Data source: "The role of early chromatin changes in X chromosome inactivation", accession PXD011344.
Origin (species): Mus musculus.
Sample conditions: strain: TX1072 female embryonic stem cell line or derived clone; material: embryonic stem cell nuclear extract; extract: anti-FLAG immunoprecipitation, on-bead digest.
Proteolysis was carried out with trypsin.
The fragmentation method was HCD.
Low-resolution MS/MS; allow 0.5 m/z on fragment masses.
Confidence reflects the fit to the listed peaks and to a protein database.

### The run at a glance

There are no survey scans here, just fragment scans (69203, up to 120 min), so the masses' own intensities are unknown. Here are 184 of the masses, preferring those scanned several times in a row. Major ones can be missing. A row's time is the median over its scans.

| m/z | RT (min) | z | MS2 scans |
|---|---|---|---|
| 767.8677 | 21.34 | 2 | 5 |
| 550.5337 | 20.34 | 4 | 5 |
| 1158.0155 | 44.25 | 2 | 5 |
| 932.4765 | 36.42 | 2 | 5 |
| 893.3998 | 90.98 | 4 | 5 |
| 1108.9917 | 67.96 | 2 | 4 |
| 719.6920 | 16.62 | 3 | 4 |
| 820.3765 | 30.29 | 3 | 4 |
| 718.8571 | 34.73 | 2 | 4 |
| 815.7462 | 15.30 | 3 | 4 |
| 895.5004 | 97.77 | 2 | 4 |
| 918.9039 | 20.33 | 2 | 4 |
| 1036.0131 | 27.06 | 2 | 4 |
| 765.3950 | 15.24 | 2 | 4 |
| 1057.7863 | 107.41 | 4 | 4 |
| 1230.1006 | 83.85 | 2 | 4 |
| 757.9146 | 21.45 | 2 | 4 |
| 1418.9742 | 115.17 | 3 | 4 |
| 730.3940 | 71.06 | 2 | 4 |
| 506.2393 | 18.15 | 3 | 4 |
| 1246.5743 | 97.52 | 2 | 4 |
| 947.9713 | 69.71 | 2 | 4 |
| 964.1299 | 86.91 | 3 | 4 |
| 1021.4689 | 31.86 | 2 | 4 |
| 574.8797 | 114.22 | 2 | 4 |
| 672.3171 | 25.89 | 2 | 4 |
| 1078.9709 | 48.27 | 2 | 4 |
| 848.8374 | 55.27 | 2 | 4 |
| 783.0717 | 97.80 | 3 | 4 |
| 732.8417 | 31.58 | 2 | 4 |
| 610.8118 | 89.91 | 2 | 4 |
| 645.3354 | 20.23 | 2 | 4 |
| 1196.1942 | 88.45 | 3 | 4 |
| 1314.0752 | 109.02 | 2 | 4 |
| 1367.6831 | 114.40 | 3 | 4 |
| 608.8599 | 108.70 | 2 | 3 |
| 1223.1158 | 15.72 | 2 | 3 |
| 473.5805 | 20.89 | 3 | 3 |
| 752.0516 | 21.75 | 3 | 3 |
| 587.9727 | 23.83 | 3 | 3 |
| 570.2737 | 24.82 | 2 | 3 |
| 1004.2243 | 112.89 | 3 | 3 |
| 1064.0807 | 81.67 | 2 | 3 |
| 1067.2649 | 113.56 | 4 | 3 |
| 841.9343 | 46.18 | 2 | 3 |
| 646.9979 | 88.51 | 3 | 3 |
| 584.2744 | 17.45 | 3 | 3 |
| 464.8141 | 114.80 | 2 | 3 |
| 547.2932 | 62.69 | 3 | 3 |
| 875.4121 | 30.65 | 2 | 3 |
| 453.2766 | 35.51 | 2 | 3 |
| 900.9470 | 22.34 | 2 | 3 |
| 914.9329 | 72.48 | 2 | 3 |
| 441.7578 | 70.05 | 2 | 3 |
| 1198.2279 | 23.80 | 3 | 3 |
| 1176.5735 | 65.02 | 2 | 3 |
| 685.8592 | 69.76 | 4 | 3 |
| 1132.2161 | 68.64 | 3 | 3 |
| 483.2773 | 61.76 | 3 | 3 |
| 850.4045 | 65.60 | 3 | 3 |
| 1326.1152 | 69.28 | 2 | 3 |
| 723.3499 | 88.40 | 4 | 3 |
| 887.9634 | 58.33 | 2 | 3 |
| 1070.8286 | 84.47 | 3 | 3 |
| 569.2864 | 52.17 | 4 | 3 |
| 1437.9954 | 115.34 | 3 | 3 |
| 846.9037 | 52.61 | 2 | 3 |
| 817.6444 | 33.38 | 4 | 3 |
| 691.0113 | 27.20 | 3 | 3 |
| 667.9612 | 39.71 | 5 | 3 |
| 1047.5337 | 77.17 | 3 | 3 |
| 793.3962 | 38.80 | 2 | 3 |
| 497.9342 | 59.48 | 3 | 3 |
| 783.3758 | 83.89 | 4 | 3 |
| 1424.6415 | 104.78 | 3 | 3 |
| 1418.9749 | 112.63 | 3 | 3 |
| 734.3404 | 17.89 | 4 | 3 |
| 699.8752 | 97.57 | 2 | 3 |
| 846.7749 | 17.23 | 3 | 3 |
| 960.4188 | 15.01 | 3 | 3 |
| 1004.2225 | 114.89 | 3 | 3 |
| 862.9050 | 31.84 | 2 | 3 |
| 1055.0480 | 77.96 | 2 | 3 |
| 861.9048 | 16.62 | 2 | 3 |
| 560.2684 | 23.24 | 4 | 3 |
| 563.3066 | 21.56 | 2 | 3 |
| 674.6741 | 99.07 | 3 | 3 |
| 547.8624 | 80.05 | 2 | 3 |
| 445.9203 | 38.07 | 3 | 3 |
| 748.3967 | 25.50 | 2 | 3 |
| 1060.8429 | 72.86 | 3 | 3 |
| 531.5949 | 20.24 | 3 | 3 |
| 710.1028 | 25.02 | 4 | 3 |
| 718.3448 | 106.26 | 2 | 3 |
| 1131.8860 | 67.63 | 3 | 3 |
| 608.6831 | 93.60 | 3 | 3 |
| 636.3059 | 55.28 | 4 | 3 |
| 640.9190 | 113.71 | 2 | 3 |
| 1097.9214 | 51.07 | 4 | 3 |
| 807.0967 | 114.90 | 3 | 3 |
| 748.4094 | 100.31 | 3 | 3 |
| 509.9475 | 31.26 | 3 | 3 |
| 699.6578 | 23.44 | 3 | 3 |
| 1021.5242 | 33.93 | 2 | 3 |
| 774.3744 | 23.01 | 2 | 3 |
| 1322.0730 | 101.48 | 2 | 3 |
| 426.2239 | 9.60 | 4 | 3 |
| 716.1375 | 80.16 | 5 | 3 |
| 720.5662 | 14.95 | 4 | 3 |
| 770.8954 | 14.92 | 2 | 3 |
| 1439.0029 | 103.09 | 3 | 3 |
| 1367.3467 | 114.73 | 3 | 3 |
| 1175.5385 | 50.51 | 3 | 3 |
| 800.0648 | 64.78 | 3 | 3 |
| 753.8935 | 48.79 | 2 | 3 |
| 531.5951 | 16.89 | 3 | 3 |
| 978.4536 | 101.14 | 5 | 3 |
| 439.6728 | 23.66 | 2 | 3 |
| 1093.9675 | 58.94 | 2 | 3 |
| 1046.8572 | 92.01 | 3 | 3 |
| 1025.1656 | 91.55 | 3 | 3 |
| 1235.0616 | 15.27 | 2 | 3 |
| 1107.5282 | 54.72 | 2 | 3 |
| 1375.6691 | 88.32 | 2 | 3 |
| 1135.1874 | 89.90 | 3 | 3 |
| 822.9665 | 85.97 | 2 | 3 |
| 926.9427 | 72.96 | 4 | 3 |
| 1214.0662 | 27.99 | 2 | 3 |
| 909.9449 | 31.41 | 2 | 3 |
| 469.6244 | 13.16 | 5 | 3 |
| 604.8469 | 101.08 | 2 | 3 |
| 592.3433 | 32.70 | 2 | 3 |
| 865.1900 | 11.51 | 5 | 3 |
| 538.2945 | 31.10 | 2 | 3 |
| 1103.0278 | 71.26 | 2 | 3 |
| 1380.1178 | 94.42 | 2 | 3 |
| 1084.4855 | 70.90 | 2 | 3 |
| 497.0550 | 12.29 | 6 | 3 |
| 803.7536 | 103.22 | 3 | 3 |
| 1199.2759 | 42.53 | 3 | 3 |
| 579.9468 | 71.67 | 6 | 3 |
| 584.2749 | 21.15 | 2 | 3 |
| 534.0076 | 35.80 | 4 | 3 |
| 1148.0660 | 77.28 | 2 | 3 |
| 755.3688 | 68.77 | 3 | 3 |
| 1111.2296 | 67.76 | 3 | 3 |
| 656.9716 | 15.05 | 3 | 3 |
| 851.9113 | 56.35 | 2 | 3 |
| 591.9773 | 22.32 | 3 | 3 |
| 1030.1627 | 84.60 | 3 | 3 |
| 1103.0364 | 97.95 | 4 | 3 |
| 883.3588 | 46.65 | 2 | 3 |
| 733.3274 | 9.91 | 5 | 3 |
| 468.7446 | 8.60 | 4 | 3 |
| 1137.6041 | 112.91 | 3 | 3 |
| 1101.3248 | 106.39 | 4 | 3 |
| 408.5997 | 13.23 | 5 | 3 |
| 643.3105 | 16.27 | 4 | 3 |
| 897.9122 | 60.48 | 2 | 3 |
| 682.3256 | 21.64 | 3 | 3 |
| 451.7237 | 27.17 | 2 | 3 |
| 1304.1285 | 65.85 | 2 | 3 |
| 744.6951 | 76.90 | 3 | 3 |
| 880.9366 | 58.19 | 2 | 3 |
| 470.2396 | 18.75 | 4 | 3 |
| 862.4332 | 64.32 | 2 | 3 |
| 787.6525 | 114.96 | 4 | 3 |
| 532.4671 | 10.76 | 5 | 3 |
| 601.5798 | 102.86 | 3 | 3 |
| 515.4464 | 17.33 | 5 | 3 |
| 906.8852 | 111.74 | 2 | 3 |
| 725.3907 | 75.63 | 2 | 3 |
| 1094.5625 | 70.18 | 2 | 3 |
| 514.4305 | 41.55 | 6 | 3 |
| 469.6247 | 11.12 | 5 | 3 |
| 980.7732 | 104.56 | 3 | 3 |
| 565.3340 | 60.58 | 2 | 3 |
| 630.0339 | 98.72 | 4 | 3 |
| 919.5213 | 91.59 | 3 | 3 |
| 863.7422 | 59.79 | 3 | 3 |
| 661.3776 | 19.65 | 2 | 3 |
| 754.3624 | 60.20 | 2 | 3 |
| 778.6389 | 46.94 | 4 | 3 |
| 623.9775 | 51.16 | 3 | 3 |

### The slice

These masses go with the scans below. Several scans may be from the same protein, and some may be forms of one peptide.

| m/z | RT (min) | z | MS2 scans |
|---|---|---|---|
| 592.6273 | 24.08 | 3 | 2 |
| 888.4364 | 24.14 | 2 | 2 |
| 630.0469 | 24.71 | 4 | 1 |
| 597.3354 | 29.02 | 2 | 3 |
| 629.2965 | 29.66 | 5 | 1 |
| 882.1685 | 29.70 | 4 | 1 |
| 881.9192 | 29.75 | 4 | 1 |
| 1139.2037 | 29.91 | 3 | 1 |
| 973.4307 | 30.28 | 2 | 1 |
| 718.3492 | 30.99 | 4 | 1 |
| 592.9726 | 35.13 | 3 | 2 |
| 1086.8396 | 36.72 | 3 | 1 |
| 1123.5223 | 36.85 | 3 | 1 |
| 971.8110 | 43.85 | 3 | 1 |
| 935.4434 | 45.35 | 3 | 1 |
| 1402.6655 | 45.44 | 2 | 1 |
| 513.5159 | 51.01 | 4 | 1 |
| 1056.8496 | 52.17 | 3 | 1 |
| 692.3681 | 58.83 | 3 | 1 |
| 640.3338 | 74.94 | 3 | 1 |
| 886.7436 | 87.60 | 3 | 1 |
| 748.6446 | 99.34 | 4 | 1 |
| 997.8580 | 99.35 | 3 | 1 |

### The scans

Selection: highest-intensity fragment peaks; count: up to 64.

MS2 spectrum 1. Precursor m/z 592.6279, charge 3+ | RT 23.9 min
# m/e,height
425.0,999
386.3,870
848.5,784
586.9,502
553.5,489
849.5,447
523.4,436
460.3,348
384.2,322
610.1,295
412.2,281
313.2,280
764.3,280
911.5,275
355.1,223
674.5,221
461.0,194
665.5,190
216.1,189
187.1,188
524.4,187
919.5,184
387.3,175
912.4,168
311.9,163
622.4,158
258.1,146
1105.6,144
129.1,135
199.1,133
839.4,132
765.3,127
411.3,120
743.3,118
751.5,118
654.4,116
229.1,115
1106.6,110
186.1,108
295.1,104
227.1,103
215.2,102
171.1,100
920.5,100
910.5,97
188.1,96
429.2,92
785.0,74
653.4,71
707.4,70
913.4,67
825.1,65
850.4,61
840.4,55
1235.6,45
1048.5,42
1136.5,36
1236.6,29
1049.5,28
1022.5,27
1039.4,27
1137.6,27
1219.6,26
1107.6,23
Proposed sequence: QSNVELGEAPEVHPGGR
ID confidence: confident
Marked peaks: 386.3 is y4 | 523.4 is y5 | 622.4 is y6 | 311.9 is y6^2 | 751.5 is y7 | 848.5 is y8 | 425.0 is y8^2 | 919.5 is y9 | 460.3 is y9^2 | 1048.5 is y10 | 1105.6 is y11 | 553.5 is y11^2 | 610.1 is y12^2 | 674.5 is y13^2 | 216.1 is b2 | 429.2 is b4 | 665.5 is y13-18^2 | 199.1 is b2-17 | 313.2 is b3-17 | 411.3 is b4-18 | 412.2 is b4-17 | 653.4 is b6-18 | 654.4 is b6-17 | 839.4 is b8-18 | 910.5 is b9-18 | 911.5 is b9-17 | 1136.5 is b11-18 | 1235.6 is b12-18 | 215.2 is y2-17 or b4^2 | 586.9 is precursor-18^3 | 387.3 is y4+i | 524.4 is y5+i | 849.5 is y8+i | 912.4 is b9-17+i | 920.5 is y9+i | 1049.5 is y10+i | 1106.6 is y11+i

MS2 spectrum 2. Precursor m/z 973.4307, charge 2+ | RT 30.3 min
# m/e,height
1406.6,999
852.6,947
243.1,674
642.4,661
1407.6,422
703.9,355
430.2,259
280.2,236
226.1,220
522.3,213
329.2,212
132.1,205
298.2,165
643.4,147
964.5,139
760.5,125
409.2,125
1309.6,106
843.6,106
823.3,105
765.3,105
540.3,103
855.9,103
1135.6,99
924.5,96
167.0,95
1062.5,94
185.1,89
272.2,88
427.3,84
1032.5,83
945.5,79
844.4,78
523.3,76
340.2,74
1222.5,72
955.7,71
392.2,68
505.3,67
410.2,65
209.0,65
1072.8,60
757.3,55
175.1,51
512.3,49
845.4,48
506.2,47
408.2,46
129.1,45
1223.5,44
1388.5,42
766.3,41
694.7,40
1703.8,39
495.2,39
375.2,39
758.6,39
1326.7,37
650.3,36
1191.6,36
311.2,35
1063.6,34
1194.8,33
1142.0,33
Proposed sequence: NQPSLPSSCSTSDPDTPGR
ID confidence: confident
Marked peaks: 175.1 is y1 | 329.2 is y3 | 430.2 is y4 | 642.4 is y6 | 757.3 is y7 | 844.4 is y8 | 945.5 is y9 | 1032.5 is y10 | 1135.6 is y11 | 1222.5 is y12 | 1309.6 is y13 | 1406.6 is y14 | 703.9 is y14^2 | 760.5 is y15^2 | 1703.8 is y17 | 852.6 is y17^2 | 243.1 is b2 | 340.2 is b3 | 427.3 is b4 | 540.3 is b5 | 311.2 is y3-18 | 1388.5 is y14-18 | 843.6 is y17-18^2 | 226.1 is b2-17 | 409.2 is b4-18 | 522.3 is b5-18 | 512.3 is a5 | 964.5 is precursor-18^2 | 643.4 is y6+i | 845.4 is y8+i | 1223.5 is y12+i | 1407.6 is y14+i

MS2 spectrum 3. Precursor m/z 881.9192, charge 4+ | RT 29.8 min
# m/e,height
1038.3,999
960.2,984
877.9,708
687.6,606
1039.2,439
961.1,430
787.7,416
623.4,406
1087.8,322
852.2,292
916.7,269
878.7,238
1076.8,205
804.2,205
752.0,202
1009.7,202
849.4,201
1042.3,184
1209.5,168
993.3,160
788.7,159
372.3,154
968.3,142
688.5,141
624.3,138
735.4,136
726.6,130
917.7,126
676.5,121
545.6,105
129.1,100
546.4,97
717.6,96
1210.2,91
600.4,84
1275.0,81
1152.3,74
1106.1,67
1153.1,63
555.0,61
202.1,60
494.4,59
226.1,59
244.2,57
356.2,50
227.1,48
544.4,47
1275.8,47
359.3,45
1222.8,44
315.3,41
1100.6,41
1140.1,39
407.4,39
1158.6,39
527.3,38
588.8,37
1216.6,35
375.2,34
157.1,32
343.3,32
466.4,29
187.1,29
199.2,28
Proposed sequence: RSYSEPEKMNEVGVSEEAEPTPCGPPRPAQPR
ID confidence: confident
Marked peaks: 687.6 is y13^2 | 752.0 is y14^2 | 787.7 is y15^2 | 852.2 is y16^2 | 916.7 is y17^2 | 960.2 is y18^2 | 1009.7 is y19^2 | 1038.3 is y20^2 | 1087.8 is y21^2 | 1152.3 is y22^2 | 1209.5 is y23^2 | 1275.0 is y24^2 | 244.2 is b2 | 407.4 is b3 | 494.4 is b4 | 623.4 is b5 | 849.4 is b7 | 555.0 is b9^2 | 1222.8 is b10 | 676.5 is b11^2 | 804.2 is b14^2 | 1076.8 is b19^2 | 157.1 is y1-18 | 1158.6 is y11-17 | 226.1 is b2-18 | 129.1 is a1 | 624.3 is b5+i

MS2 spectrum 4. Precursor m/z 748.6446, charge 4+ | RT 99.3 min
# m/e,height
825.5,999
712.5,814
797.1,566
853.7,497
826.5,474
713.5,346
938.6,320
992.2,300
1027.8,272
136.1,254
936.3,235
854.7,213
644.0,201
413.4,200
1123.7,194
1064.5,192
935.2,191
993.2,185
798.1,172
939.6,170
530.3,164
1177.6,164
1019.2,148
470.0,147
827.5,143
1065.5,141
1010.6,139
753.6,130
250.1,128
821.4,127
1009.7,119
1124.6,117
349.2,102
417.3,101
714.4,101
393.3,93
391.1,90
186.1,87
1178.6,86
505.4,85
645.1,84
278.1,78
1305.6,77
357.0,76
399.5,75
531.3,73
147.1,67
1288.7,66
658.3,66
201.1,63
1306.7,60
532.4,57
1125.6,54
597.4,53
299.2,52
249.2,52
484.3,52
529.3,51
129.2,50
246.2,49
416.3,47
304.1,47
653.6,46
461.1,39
Proposed sequence: ERVVLDILANYLSAEQLQDYQHFVK
ID confidence: confident
Marked peaks: 147.1 is y1 | 246.2 is y2 | 393.3 is y3 | 530.3 is y4 | 658.3 is y5 | 821.4 is y6 | 936.3 is y7 | 1064.5 is y8 | 1177.6 is y9 | 1305.6 is y10 | 653.6 is y10^2 | 753.6 is y12^2 | 797.1 is y13^2 | 853.7 is y14^2 | 935.2 is y15^2 | 992.2 is y16^2 | 1027.8 is y17^2 | 484.3 is b4 | 597.4 is b5 | 299.2 is b5^2 | 712.5 is b6 | 357.0 is b6^2 | 825.5 is b7 | 413.4 is b7^2 | 938.6 is b8 | 470.0 is b8^2 | 1009.7 is b9 | 505.4 is b9^2 | 1123.7 is b10 | 644.0 is b11^2 | 129.2 is y1-18 | 1288.7 is y10-17 | 136.1 is immonium Y | 531.3 is y4+i | 713.5 is b6+i | 826.5 is b7+i | 939.6 is b8+i | 1065.5 is y8+i | 1124.6 is b10+i | 1178.6 is y9+i | 1306.7 is y10+i

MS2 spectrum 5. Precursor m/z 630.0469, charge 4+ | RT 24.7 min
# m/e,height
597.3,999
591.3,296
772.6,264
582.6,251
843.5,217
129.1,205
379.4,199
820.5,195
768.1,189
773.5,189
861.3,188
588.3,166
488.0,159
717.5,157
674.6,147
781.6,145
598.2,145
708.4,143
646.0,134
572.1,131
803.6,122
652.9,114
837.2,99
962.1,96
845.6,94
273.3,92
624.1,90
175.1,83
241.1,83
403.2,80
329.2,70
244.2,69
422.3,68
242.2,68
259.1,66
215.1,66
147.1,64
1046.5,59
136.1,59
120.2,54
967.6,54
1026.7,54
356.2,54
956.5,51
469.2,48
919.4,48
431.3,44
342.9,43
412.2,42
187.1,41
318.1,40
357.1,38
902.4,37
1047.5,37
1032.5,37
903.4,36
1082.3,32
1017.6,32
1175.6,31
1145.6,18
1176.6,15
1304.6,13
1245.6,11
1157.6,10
Proposed sequence: IKDMPEELQEEEGQEDVNEKK
ID confidence: confident
Marked peaks: 147.1 is y1 | 861.3 is y7 | 431.3 is y7^2 | 1046.5 is y9 | 1175.6 is y10 | 588.3 is y10^2 | 1304.6 is y11 | 652.9 is y11^2 | 717.5 is y12^2 | 781.6 is y13^2 | 902.4 is y15^2 | 488.0 is b4 | 956.5 is b8 | 708.4 is y12-18^2 | 329.2 is a3 | 129.1 is y1-18 or y2-18^2 | 843.5 is b7 or y7-18 | 1047.5 is y9+i | 1176.6 is y10+i

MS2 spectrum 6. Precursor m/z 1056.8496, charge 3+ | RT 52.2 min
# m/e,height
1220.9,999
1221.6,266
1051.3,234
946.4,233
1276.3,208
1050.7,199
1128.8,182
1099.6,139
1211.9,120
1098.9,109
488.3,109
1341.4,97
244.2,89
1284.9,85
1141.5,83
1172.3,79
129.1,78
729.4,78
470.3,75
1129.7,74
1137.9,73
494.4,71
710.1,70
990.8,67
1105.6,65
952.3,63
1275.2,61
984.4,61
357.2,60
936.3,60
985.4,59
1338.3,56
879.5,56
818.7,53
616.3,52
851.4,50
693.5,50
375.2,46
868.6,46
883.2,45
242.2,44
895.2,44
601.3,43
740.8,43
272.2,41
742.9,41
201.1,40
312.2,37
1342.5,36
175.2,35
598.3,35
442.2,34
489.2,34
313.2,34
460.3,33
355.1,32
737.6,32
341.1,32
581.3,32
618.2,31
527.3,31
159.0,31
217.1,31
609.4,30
Proposed sequence: ISESALQPSPPPRGDYDDEVFMKDLHPK
ID confidence: fairly confident
Marked peaks: 244.2 is y2 | 494.4 is y4 | 609.4 is y5 | 868.6 is y7 | 1128.8 is y19^2 | 1172.3 is y20^2 | 1220.9 is y21^2 | 1284.9 is y22^2 | 1341.4 is y23^2 | 201.1 is b2 | 488.3 is b5 | 601.3 is b6 | 729.4 is b7 | 1338.3 is b24^2 | 129.1 is y1-18 | 1211.9 is y21-18^2 | 312.2 is b3-18 | 470.3 is b5-18 | 489.2 is b5+i

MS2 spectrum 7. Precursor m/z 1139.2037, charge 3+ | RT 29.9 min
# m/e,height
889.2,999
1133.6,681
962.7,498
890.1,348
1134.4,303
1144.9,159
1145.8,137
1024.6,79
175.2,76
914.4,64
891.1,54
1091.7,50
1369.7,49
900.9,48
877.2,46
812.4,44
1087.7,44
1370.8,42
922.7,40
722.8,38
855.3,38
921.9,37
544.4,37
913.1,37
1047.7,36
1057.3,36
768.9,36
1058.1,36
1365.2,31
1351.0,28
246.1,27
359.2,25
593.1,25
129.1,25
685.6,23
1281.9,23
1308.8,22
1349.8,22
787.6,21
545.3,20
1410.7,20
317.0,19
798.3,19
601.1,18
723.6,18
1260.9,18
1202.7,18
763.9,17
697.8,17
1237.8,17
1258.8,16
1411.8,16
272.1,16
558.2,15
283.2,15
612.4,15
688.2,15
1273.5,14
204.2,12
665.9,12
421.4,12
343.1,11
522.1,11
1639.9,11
Proposed sequence: MNAVDSVHSADSR[Deamidated]YEESPAPALPQTSGASQRR
ID confidence: doubtful
Lower-ranked matches: MNAVDSVHSADSRYEESPAPALPQTSGASQ[Deamidated]RR (doubtful); MNAVDSVHSADSRYEESPAPALPQ[Deamidated]TSGASQRR (doubtful); MNAVDSVHSADSRYEESPAPALPQTSGASQRR selected as M+1 (doubtful)
Marked peaks (first sequence): 175.2 is y1 | 1087.7 is y10 | 544.4 is y10^2 | 768.9 is y15^2 | 812.4 is y16^2 | 877.2 is y17^2 | 1144.9 is y21^2 | 1281.9 is y24^2 | 962.7 is y27^3 | 246.1 is b2 | 1024.6 is b19^2 | 1133.6 is precursor-18^3

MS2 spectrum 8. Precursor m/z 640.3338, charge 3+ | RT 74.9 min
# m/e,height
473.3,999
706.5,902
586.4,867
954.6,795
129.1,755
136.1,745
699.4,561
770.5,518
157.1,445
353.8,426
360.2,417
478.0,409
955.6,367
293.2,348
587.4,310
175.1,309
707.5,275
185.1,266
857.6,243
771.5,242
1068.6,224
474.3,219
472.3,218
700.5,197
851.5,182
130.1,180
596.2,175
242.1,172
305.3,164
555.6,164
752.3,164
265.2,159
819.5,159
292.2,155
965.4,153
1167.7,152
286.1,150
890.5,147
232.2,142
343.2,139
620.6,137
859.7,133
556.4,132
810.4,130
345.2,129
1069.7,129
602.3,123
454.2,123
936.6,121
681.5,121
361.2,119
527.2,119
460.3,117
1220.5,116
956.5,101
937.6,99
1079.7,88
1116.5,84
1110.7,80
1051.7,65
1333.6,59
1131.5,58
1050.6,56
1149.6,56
Proposed sequence: GVSSEYEVNPSALLLQGR
ID confidence: confident
Marked peaks: 175.1 is y1 | 232.2 is y2 | 360.2 is y3 | 473.3 is y4 | 586.4 is y5 | 699.4 is y6 | 770.5 is y7 | 857.6 is y8 | 954.6 is y9 | 478.0 is y9^2 | 1068.6 is y10 | 1167.7 is y11 | 157.1 is b2 | 460.3 is b5 | 752.3 is b7 | 851.5 is b8 | 965.4 is b9 | 1220.5 is b12 | 1333.6 is b13 | 343.2 is y3-17 | 681.5 is y6-18 | 1050.6 is y10-18 | 1051.7 is y10-17 | 1131.5 is b11-18 | 129.1 is a2 | 136.1 is immonium Y | 361.2 is y3+i | 474.3 is y4+i | 587.4 is y5+i | 700.5 is y6+i | 771.5 is y7+i | 955.6 is y9+i | 1069.7 is y10+i

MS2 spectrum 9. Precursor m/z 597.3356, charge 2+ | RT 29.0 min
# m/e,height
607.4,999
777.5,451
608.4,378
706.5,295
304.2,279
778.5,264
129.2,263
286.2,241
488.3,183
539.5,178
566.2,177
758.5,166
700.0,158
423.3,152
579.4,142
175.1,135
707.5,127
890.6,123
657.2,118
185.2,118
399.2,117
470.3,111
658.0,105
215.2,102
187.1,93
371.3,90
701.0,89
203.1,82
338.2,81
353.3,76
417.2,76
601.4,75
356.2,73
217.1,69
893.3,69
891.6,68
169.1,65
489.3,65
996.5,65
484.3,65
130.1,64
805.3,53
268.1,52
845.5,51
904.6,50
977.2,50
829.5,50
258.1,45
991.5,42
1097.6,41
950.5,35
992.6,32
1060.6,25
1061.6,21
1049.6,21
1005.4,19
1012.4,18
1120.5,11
Proposed sequence: SDTLAVPVHVR
ID confidence: confident
Marked peaks: 607.4 is y5 | 706.5 is y6 | 777.5 is y7 | 890.6 is y8 | 203.1 is b2 | 304.2 is b3 | 417.2 is b4 | 488.3 is b5 | 185.2 is b2-18 | 286.2 is b3-18 | 399.2 is b4-18 | 470.3 is b5-18 | 175.1 is y1 or a2 | 489.3 is b5+i | 608.4 is y5+i | 707.5 is y6+i | 778.5 is y7+i | 891.6 is y8+i

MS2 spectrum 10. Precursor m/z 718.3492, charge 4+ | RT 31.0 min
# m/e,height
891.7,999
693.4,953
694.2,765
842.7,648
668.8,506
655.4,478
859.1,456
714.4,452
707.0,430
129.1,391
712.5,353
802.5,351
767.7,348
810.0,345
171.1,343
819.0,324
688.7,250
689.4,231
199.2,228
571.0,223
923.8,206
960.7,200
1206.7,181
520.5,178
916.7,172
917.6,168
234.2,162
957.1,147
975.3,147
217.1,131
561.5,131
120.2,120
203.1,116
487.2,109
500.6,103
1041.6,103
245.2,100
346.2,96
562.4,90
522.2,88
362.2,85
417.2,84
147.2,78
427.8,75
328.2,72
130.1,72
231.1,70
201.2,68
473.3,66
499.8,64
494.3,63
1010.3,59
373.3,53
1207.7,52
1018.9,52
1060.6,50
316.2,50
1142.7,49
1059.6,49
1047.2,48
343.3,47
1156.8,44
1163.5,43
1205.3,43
Proposed sequence: TPFAEDQLHTVPERSPENS[Phospho]PPVKSK
ID confidence: tentative
Lower-ranked matches: TPFAEDQLHTVPERS[Phospho]PENSPPVKSK (doubtful)
Too few site-determining ions to place the modification firmly.
Marked peaks (first sequence): 147.2 is y1 | 234.2 is y2 | 362.2 is y3 | 231.1 is y4^2 | 655.4 is y6 | 916.7 is y16^2 | 1041.6 is y18^2 | 819.0 is y21^3 | 842.7 is y22^3 | 891.7 is y23^3 | 923.8 is y24^3 | 199.2 is b2 | 346.2 is b3 | 417.2 is b4 | 520.5 is b9^2 | 571.0 is b10^2 | 668.8 is b12^2 | 129.1 is y1-18 | 217.1 is y2-17 | 810.0 is y22-98^3 | 802.5 is b14-18^2 | 1059.6 is b19-98^2 | 707.0 is b19-98^3 | 171.1 is a2 | 767.7 is y13^2 or y14-98^2 | 120.2 is immonium F

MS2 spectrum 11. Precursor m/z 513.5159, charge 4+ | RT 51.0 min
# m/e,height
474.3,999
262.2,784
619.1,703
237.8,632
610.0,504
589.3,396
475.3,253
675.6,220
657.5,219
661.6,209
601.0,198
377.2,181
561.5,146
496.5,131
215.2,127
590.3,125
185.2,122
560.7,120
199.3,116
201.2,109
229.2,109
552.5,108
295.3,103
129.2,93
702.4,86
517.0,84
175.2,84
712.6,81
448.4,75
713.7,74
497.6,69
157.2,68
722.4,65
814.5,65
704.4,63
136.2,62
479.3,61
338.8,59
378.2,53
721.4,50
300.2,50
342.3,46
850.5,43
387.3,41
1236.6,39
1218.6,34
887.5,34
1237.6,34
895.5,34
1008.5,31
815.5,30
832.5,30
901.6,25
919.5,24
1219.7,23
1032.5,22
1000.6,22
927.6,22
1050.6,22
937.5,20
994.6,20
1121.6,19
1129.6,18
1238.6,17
Proposed sequence: EIVHQDKSLADILDPDSR
ID confidence: confident
Marked peaks: 175.2 is y1 | 262.2 is y2 | 377.2 is y3 | 474.3 is y4 | 237.8 is y4^2 | 589.3 is y5 | 702.4 is y6 | 342.3 is b3 | 479.3 is b4 | 722.4 is b6 | 850.5 is b7 | 937.5 is b8 | 1050.6 is b9 | 1121.6 is b10 | 561.5 is b10^2 | 1236.6 is b11 | 619.1 is b11^2 | 675.6 is b12^2 | 895.5 is b16^2 | 157.2 is y1-18 | 704.4 is b6-18 | 832.5 is b7-18 | 919.5 is b8-18 | 1032.5 is b9-18 | 517.0 is b9-18^2 | 552.5 is b10-18^2 | 1218.6 is b11-18 | 610.0 is b11-18^2 | 215.2 is a2 | 295.3 is y5^2 or b5-18^2 | 378.2 is y3+i | 475.3 is y4+i | 1237.6 is b11+i

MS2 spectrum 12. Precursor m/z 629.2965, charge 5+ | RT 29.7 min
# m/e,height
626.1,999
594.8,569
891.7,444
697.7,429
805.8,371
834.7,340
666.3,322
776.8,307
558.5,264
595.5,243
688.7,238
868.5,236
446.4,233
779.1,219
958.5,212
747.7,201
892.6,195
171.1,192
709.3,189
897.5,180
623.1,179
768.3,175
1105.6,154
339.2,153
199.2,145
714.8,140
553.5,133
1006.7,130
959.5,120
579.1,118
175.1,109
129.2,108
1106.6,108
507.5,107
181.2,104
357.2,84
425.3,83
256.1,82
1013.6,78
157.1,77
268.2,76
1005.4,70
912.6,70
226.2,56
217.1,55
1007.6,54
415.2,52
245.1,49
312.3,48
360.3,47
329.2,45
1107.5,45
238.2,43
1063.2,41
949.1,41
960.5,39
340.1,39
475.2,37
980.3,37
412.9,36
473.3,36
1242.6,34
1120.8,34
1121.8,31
Proposed sequence: TGPTPSTSSSDLDDPKAGSVHFSESTEHLR
ID confidence: confident
Marked peaks: 175.1 is y1 | 425.3 is y3 | 958.5 is y8 | 1105.6 is y9 | 553.5 is y9^2 | 1242.6 is y10 | 714.8 is y12^2 | 779.1 is y14^2 | 891.7 is y16^2 | 594.8 is y16^3 | 949.1 is y17^2 | 1006.7 is y18^2 | 1063.2 is y19^2 | 709.3 is y19^3 | 1120.8 is y20^2 | 747.7 is y20^3 | 776.8 is y21^3 | 805.8 is y22^3 | 834.7 is y23^3 | 868.5 is y24^3 | 256.1 is b3 | 357.2 is b4 | 157.1 is y1-18 | 238.2 is b3-18 | 339.2 is b4-18 | 329.2 is a4 | 626.1 is precursor-18^5 | 959.5 is y8+i | 1106.6 is y9+i

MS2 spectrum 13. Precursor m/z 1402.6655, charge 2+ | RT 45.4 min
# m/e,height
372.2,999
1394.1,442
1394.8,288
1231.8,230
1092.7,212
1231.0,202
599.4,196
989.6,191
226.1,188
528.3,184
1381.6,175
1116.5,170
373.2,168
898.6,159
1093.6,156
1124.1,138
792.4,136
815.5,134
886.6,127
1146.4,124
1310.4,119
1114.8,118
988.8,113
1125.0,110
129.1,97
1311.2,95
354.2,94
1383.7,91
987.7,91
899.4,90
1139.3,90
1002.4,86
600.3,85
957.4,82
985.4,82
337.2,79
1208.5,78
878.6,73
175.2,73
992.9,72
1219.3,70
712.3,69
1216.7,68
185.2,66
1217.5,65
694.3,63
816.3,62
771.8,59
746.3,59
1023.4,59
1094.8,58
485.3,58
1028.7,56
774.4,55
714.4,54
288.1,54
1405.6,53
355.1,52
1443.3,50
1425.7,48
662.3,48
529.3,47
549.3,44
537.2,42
Proposed sequence: GKGTPSPSWSQQCSGSLETATDNLPQK
ID confidence: confident
Marked peaks: 372.2 is y3 | 485.3 is y4 | 599.4 is y5 | 714.4 is y6 | 815.5 is y7 | 886.6 is y8 | 987.7 is y9 | 1116.5 is y10 | 1139.3 is y21^2 | 1310.4 is y25^2 | 528.3 is b6 | 712.3 is b8 | 898.6 is b9 | 985.4 is b10 | 129.1 is y1-18 | 354.2 is y3-18 | 226.1 is b3-17 | 694.3 is b8-18 | 957.4 is a10 | 1394.1 is precursor-18^2 | 373.2 is y3+i | 529.3 is b6+i | 600.3 is y5+i | 816.3 is y7+i | 899.4 is b9+i

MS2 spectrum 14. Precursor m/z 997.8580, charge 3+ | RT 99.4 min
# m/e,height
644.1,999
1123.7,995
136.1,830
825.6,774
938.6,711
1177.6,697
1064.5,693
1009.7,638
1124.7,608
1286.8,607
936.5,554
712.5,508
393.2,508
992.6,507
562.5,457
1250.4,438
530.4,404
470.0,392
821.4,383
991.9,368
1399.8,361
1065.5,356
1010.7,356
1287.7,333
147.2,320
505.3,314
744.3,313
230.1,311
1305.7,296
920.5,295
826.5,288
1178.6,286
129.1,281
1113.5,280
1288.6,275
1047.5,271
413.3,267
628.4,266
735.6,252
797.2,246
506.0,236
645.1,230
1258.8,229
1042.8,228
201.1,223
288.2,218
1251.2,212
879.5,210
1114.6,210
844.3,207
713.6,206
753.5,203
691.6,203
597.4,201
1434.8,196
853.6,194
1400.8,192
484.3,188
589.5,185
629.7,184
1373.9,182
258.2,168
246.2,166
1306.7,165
Same neutral mass as scan 4, at another charge and at about the same time. Recurring here: scan 4's y6, y7, y8, y9, y10, y12^2, y13^2 and y14^2.
Proposed sequence: ERVVLDILANYLSAEQLQDYQHFVK
ID confidence: confident
Marked peaks: 147.2 is y1 | 246.2 is y2 | 393.2 is y3 | 530.4 is y4 | 821.4 is y6 | 936.5 is y7 | 1064.5 is y8 | 1177.6 is y9 | 589.5 is y9^2 | 1305.7 is y10 | 1434.8 is y11 | 753.5 is y12^2 | 797.2 is y13^2 | 853.6 is y14^2 | 484.3 is b4 | 597.4 is b5 | 712.5 is b6 | 825.6 is b7 | 413.3 is b7^2 | 938.6 is b8 | 470.0 is b8^2 | 1009.7 is b9 | 505.3 is b9^2 | 1123.7 is b10 | 562.5 is b10^2 | 1286.8 is b11 | 644.1 is b11^2 | 1399.8 is b12 | 744.3 is b13^2 | 844.3 is b15^2 | 1373.9 is b23^2 | 129.1 is y1-18 | 1047.5 is y8-17 | 691.6 is b12-18^2 | 258.2 is a2 | 136.1 is immonium Y | 713.6 is b6+i | 826.5 is b7+i | 1010.7 is b9+i | 1065.5 is y8+i | 1124.7 is b10+i | 1178.6 is y9+i | 1287.7 is b11+i | 1306.7 is y10+i | 1400.8 is b12+i

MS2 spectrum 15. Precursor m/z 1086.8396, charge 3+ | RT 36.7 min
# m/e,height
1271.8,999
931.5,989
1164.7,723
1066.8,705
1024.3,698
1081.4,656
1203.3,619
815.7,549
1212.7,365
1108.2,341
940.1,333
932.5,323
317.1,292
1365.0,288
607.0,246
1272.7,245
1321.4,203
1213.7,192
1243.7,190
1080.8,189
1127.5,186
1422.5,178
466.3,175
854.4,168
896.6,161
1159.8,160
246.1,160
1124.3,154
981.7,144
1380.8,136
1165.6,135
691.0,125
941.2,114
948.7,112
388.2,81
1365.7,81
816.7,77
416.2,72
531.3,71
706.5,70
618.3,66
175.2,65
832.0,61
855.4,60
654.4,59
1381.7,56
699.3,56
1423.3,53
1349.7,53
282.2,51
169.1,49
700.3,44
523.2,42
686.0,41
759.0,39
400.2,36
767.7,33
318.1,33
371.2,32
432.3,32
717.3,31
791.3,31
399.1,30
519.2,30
Proposed sequence: MNAVDSVHSADSRYEESPAPALPQTSGASQR
ID confidence: confident
Marked peaks: 175.2 is y1 | 706.5 is y7 | 931.5 is y9 | 466.3 is y9^2 | 1212.7 is y12 | 607.0 is y12^2 | 1380.8 is y14 | 691.0 is y14^2 | 1066.8 is y20^2 | 1124.3 is y21^2 | 1159.8 is y22^2 | 1203.3 is y23^2 | 1271.8 is y24^2 | 1321.4 is y25^2 | 1365.0 is y26^2 | 1422.5 is y27^2 | 948.7 is y27^3 | 981.7 is y28^3 | 246.1 is b2 | 317.1 is b3 | 416.2 is b4 | 531.3 is b5 | 618.3 is b6 | 717.3 is b7 | 854.4 is b8 | 1127.5 is b11 | 686.0 is b13^2 | 832.0 is b15^2 | 896.6 is b16^2 | 940.1 is b17^2 | 1024.3 is b19^2 | 1108.2 is b21^2 | 1164.7 is b22^2 | 399.1 is b4-17 | 699.3 is b7-18 | 388.2 is a4 | 1080.8 is precursor-18^3 | 855.4 is b8+i | 932.5 is y9+i | 1213.7 is y12+i | 1381.7 is y14+i

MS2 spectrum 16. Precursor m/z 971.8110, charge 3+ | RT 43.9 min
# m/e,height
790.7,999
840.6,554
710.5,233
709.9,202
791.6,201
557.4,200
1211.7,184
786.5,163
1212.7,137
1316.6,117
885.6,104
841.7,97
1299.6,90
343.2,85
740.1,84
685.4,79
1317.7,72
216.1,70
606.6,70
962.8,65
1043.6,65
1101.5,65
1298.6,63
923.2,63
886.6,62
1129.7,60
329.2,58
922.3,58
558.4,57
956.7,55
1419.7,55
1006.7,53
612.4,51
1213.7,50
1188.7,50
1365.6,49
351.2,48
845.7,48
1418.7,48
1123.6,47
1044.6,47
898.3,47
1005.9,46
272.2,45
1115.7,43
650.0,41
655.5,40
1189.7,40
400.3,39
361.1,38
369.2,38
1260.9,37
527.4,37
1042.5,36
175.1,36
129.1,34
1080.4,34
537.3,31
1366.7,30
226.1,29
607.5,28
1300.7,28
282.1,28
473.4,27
Proposed sequence: SQLAM[Oxidation]DQ[Deamidated]QTGQQPPSSPASAVTQPTSPR selected as M+1
ID confidence: doubtful
Lower-ranked matches: SQLAMDQQTGQQP[Oxidation]PSSPASAVTQPTSPR selected as M+2 (doubtful); SQLAMDQQTGQQPP[Oxidation]SSPASAVTQPTSPR selected as M+2 (doubtful); SQLAM[Oxidation]DQQTGQQPPSSPASAVTQPTSPR selected as M+2 (doubtful)
Marked peaks (first sequence): 175.1 is y1 | 272.2 is y2 | 557.4 is y5 | 685.4 is y6 | 343.2 is y6^2 | 786.5 is y7 | 885.6 is y8 | 956.7 is y9 | 1043.6 is y10 | 1211.7 is y12 | 606.6 is y12^2 | 1298.6 is y13 | 650.0 is y13^2 | 790.7 is y16^2 | 216.1 is b2 | 329.2 is b3 | 400.3 is b4 | 1316.6 is b12-17 | 558.4 is y5+i | 886.6 is y8+i | 1044.6 is y10+i | 1212.7 is y12+i | 1317.7 is b12-17+i

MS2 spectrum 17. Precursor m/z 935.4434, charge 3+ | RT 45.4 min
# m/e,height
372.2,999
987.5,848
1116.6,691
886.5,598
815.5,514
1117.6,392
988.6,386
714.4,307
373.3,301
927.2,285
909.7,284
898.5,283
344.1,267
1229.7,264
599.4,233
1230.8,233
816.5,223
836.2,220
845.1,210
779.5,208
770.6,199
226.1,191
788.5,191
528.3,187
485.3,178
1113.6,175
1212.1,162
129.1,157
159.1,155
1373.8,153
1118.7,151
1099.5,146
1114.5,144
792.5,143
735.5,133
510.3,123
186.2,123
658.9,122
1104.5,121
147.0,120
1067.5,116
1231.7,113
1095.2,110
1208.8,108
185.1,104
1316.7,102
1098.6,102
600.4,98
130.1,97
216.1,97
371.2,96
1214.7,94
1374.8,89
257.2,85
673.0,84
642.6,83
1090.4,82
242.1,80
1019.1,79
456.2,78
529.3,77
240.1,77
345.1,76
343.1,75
The same neutral mass as scan 13, at another charge and at about the same time. The peaks in common include that scan's y3, y4, y5, y6, y7, y8, y9 and y10.
Proposed sequence: GKGTPSPSWSQQCSGSLETATDNLPQK
ID confidence: confident
Marked peaks: 147.0 is y1 | 372.2 is y3 | 485.3 is y4 | 599.4 is y5 | 714.4 is y6 | 815.5 is y7 | 886.5 is y8 | 987.5 is y9 | 1116.6 is y10 | 1229.7 is y11 | 1316.7 is y12 | 658.9 is y12^2 | 1373.8 is y13 | 1090.4 is y20^2 | 186.2 is b2 | 344.1 is b4 | 528.3 is b6 | 898.5 is b9 | 1113.6 is b11 | 673.0 is b13^2 | 788.5 is b16^2 | 845.1 is b17^2 | 909.7 is b18^2 | 129.1 is y1-18 | 257.2 is y2-18 | 1098.6 is y10-18 | 226.1 is b3-17 | 510.3 is b6-18 | 779.5 is b16-18^2 | 159.1 is immonium W | 373.3 is y3+i | 529.3 is b6+i | 600.4 is y5+i | 816.5 is y7+i | 988.6 is y9+i | 1114.5 is b11+i | 1117.6 is y10+i | 1230.8 is y11+i | 1374.8 is y13+i

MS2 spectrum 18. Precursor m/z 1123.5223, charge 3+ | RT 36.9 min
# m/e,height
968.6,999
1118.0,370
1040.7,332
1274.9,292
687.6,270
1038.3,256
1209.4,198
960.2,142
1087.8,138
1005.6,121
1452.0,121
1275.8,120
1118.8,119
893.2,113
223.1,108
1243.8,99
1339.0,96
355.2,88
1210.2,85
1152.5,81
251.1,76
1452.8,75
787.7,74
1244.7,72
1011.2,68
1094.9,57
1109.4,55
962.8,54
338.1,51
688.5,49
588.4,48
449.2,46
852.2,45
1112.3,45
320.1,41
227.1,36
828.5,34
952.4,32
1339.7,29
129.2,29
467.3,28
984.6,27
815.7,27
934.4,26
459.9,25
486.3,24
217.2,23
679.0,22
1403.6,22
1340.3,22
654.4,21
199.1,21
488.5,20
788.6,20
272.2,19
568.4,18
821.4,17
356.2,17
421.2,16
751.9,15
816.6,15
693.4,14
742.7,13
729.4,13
Compared with scan 3, this peptide measures about 156.10 Da lighter. Shared peaks include scan 3's y13^2, y15^2, y16^2, y18^2, y21^2, y22^2 and y23^2. Shifted by that mass: that scan's b3 to 251.1 (b2 here), b4 to 338.1 (b3 here), b5 to 467.3 (b4 here).
Proposed sequence: SYSEPEKMNEVGVSEEAEPTPCGPPRPAQPR
ID confidence: confident
Marked peaks: 272.2 is y2 | 568.4 is y5 | 459.9 is y8^2 | 588.4 is y11^2 | 687.6 is y13^2 | 787.7 is y15^2 | 852.2 is y16^2 | 960.2 is y18^2 | 1087.8 is y21^2 | 1152.5 is y22^2 | 1209.4 is y23^2 | 1339.0 is y25^2 | 893.2 is y25^3 | 1452.0 is y27^2 | 1011.2 is y28^3 | 251.1 is b2 | 338.1 is b3 | 467.3 is b4 | 952.4 is b8 | 320.1 is b3-18 | 449.2 is b4-18 | 223.1 is a2 | 1274.9 is y24^2 or b24^2

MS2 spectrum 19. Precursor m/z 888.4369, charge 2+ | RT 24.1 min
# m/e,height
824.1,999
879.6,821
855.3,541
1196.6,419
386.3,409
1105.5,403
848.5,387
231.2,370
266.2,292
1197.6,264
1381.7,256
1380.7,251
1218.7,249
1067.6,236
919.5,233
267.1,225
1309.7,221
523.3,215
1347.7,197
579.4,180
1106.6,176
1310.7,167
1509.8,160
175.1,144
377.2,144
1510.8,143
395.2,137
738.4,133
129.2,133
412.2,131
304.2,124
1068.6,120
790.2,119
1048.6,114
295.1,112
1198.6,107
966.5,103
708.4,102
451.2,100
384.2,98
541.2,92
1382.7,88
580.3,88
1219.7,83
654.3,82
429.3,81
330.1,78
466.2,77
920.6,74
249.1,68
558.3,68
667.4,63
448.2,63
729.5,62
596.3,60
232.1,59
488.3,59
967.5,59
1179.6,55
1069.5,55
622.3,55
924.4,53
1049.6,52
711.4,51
The same neutral mass as scan 1, in a different charge state and at about the same time. Shared peaks include scan 1's b4, y4, y5, y6, y8, y9, y10 and y11.
Proposed sequence: QSNVELGEAPEVHPGGR
ID confidence: confident
Marked peaks: 175.1 is y1 | 232.1 is y2 | 386.3 is y4 | 523.3 is y5 | 622.3 is y6 | 848.5 is y8 | 919.5 is y9 | 1048.6 is y10 | 1105.5 is y11 | 1218.7 is y12 | 1347.7 is y13 | 330.1 is b3 | 429.3 is b4 | 558.3 is b5 | 412.2 is b4-17 | 541.2 is b5-17 | 654.3 is b6-17 | 711.4 is b7-17 | 879.6 is precursor-18^2 | 920.6 is y9+i | 1049.6 is y10+i | 1106.6 is y11+i | 1219.7 is y12+i

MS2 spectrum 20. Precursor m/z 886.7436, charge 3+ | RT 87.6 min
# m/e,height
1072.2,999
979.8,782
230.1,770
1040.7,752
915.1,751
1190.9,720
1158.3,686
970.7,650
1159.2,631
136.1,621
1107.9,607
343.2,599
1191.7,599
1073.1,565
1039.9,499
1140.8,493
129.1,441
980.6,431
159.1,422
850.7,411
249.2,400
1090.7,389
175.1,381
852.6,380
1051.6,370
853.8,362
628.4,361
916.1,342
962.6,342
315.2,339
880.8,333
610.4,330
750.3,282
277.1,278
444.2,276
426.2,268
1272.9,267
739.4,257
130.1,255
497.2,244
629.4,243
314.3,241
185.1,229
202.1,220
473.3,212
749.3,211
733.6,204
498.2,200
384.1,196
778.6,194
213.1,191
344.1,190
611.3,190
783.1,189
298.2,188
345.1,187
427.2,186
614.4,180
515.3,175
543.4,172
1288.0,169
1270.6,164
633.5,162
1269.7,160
Proposed sequence: NDITAWQ[Deamidated]ECVNNSMAQLEHQAVR
ID confidence: tentative
Lower-ranked matches: NDITAWQECVNNSMAQLEHQAVR selected as M+1 (doubtful); NDITAWQECVNN[Deamidated]SMAQLEHQAVR (doubtful); NDITAWQECVN[Deamidated]NSMAQLEHQAVR (doubtful)
Marked peaks (first sequence): 175.1 is y1 | 473.3 is y4 | 610.4 is y5 | 739.4 is y6 | 852.6 is y7 | 980.6 is y8 | 1051.6 is y9 | 1269.7 is y11 | 749.3 is y13^2 | 850.7 is y15^2 | 915.1 is y16^2 | 979.8 is y17^2 | 1107.9 is y19^2 | 1272.9 is y22^2 | 230.1 is b2 | 343.2 is b3 | 444.2 is b4 | 515.3 is b5 | 213.1 is b2-17 | 426.2 is b4-18 | 497.2 is b5-18 | 202.1 is a2 | 315.2 is a3 | 880.8 is precursor-18^3 | 159.1 is immonium W

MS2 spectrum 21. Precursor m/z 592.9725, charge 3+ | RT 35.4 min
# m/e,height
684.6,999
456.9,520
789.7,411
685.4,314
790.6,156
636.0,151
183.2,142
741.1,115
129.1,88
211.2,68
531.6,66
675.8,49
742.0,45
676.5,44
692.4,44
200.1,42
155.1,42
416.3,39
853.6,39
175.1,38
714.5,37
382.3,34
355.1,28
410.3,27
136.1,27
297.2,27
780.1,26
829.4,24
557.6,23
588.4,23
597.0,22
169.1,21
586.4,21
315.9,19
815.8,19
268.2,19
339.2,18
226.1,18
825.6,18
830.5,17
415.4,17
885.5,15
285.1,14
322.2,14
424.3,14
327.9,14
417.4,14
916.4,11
Proposed sequence: AGAPLPPTRSDSYAAFR
ID confidence: confident
Marked peaks: 175.1 is y1 | 714.5 is y6 | 829.4 is y7 | 636.0 is y11^2 | 684.6 is y12^2 | 456.9 is y12^3 | 741.1 is y13^2 | 789.7 is y14^2 | 853.6 is y16^2 | 129.1 is b2 | 200.1 is b3 | 297.2 is b4 | 410.3 is b5 | 183.2 is b3-17 | 586.4 is b7-18 | 382.3 is a5 | 136.1 is immonium Y

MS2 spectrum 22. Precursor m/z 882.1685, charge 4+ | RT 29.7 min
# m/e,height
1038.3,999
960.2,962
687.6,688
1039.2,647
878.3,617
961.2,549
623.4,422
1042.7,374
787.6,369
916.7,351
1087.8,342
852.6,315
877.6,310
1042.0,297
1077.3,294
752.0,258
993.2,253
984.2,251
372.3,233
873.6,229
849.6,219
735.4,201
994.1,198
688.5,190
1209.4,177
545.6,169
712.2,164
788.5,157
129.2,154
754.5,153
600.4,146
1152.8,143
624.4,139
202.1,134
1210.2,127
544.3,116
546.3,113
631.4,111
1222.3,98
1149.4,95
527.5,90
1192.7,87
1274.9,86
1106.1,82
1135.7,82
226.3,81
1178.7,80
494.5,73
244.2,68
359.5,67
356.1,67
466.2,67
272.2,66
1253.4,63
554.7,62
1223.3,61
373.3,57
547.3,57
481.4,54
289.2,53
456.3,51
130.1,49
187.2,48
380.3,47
Proposed sequence: RSYSEPEKMNEVGVSEEAEPTPCGPPRPAQPR selected as M+1
ID confidence: tentative
Lower-ranked matches: RSYSEPEKMNEVGVSEEAEPTPCGPPRPAQ[Deamidated]PR (doubtful); RSYSEPEKMN[Deamidated]EVGVSEEAEPTPCGPPRPAQPR (doubtful)
Marked peaks (first sequence): 272.2 is y2 | 687.6 is y13^2 | 752.0 is y14^2 | 787.6 is y15^2 | 916.7 is y17^2 | 960.2 is y18^2 | 1038.3 is y20^2 | 1087.8 is y21^2 | 1209.4 is y23^2 | 1274.9 is y24^2 | 244.2 is b2 | 623.4 is b5 | 849.6 is b7 | 554.7 is b9^2 | 1222.3 is b10 | 754.5 is b13^2 | 1042.7 is b29^3 | 226.3 is b2-18 | 129.2 is a1 | 466.2 is a4 | 877.6 is precursor-18^4 | 624.4 is b5+i | 1223.3 is b10+i

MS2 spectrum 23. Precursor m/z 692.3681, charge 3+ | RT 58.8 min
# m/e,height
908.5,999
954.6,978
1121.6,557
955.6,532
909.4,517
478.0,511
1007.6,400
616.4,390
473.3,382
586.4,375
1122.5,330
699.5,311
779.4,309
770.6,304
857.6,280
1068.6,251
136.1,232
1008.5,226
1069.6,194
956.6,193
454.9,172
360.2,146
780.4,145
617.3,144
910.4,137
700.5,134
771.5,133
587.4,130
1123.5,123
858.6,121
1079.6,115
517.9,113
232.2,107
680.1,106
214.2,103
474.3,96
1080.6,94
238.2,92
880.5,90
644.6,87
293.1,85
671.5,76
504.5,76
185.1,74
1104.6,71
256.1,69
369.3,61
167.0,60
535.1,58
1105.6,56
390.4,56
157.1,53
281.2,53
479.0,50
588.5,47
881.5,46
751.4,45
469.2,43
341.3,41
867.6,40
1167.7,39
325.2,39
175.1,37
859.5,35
Compared with scan 8, the neutral mass is about 156.10 Da heavier. Recurring here: that scan's y5, y6, y7, y8, y9, y9^2, y10 and y11. Moved by the same mass: scan 8's b5 to 616.4 (b6 here), b7 to 908.5 (b8 here), b8 to 1007.6 (b9 here), b9 to 1121.6 (b10 here).
Proposed sequence: RGVSSEYEVNPSALLLQGR
ID confidence: confident
Marked peaks: 175.1 is y1 | 232.2 is y2 | 360.2 is y3 | 473.3 is y4 | 586.4 is y5 | 699.5 is y6 | 770.6 is y7 | 857.6 is y8 | 954.6 is y9 | 478.0 is y9^2 | 1068.6 is y10 | 535.1 is y10^2 | 1167.7 is y11 | 214.2 is b2 | 616.4 is b6 | 779.4 is b7 | 390.4 is b7^2 | 908.5 is b8 | 454.9 is b8^2 | 1007.6 is b9 | 504.5 is b9^2 | 1121.6 is b10 | 1104.6 is b10-17 | 644.6 is b12-18^2 | 751.4 is a7 | 880.5 is a8 | 136.1 is immonium Y | 474.3 is y4+i | 587.4 is y5+i | 617.3 is b6+i | 700.5 is y6+i | 771.5 is y7+i | 780.4 is b7+i | 909.4 is b8+i | 955.6 is y9+i | 1008.5 is b9+i | 1069.6 is y10+i | 1105.6 is b10-17+i | 1122.5 is b10+i

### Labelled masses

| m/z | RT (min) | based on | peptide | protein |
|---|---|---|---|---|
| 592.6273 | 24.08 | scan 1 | QSNVELGEAPEVHPGGR | a variant or close relative of Shroom3 |
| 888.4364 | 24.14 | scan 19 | QSNVELGEAPEVHPGGR | a variant or close relative of Shroom3 |
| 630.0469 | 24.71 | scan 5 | IKDMPEELQEEEGQEDVNEKK | Shroom3 |
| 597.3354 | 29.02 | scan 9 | SDTLAVPVHVR | Shroom3 |
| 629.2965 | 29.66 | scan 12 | TGPTPSTSSSDLDDPKAGSVHFSESTEHLR | Shroom3 |
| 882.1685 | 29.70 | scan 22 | RSYSEPEKMNEVGVSEEAEPTPCGPPRPAQPR selected as M+1 (only a guess) | Shroom3, if the peptide is right |
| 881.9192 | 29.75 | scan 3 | RSYSEPEKMNEVGVSEEAEPTPCGPPRPAQPR | Shroom3 |
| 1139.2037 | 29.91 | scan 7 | MNAVDSVHSADSR[Deamidated]YEESPAPALPQTSGASQRR (only a guess) | Shroom3, if the peptide is right |
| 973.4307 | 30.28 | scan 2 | NQPSLPSSCSTSDPDTPGR | a variant or close relative of Shroom3 |
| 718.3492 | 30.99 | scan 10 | TPFAEDQLHTVPERSPENS[Phospho]PPVKSK (site uncertain) | Shroom3 |
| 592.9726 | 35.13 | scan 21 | AGAPLPPTRSDSYAAFR | Shroom3 |
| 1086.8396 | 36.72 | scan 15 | MNAVDSVHSADSRYEESPAPALPQTSGASQR | Shroom3 |
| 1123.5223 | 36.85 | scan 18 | SYSEPEKMNEVGVSEEAEPTPCGPPRPAQPR | Shroom3 |
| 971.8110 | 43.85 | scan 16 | SQLAM[Oxidation]DQ[Deamidated]QTGQQPPSSPASAVTQPTSPR selected as M+1 (modification uncertain) | Shroom3 |
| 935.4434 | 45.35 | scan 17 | GKGTPSPSWSQQCSGSLETATDNLPQK | Shroom3 |
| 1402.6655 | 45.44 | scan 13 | GKGTPSPSWSQQCSGSLETATDNLPQK | Shroom3 |
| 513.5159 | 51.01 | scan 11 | EIVHQDKSLADILDPDSR | Shroom3 |
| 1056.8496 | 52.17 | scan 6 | ISESALQPSPPPRGDYDDEVFMKDLHPK | Shroom3 |
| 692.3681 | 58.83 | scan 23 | RGVSSEYEVNPSALLLQGR | Shroom3 |
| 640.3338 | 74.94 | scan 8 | GVSSEYEVNPSALLLQGR | Shroom3 |
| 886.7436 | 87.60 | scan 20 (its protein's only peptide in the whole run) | NDITAWQ[Deamidated]ECVNNSMAQLEHQAVR (modification uncertain) | Bcas2 (rests on one peptide) |
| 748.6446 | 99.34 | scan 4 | ERVVLDILANYLSAEQLQDYQHFVK | Shroom3 |
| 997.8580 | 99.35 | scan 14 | ERVVLDILANYLSAEQLQDYQHFVK | Shroom3 |

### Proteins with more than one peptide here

- Scans 1, 2, 3, 4, 5, 6, 8, 9, 10, 11, 12, 13, 14, 15, 16, 17, 18, 19, 21 and 23: 17 peptides of Protein Shroom3 (Shroom3, Q9QXN0) or of its close relatives. Scans 7 and 22 may belong here too.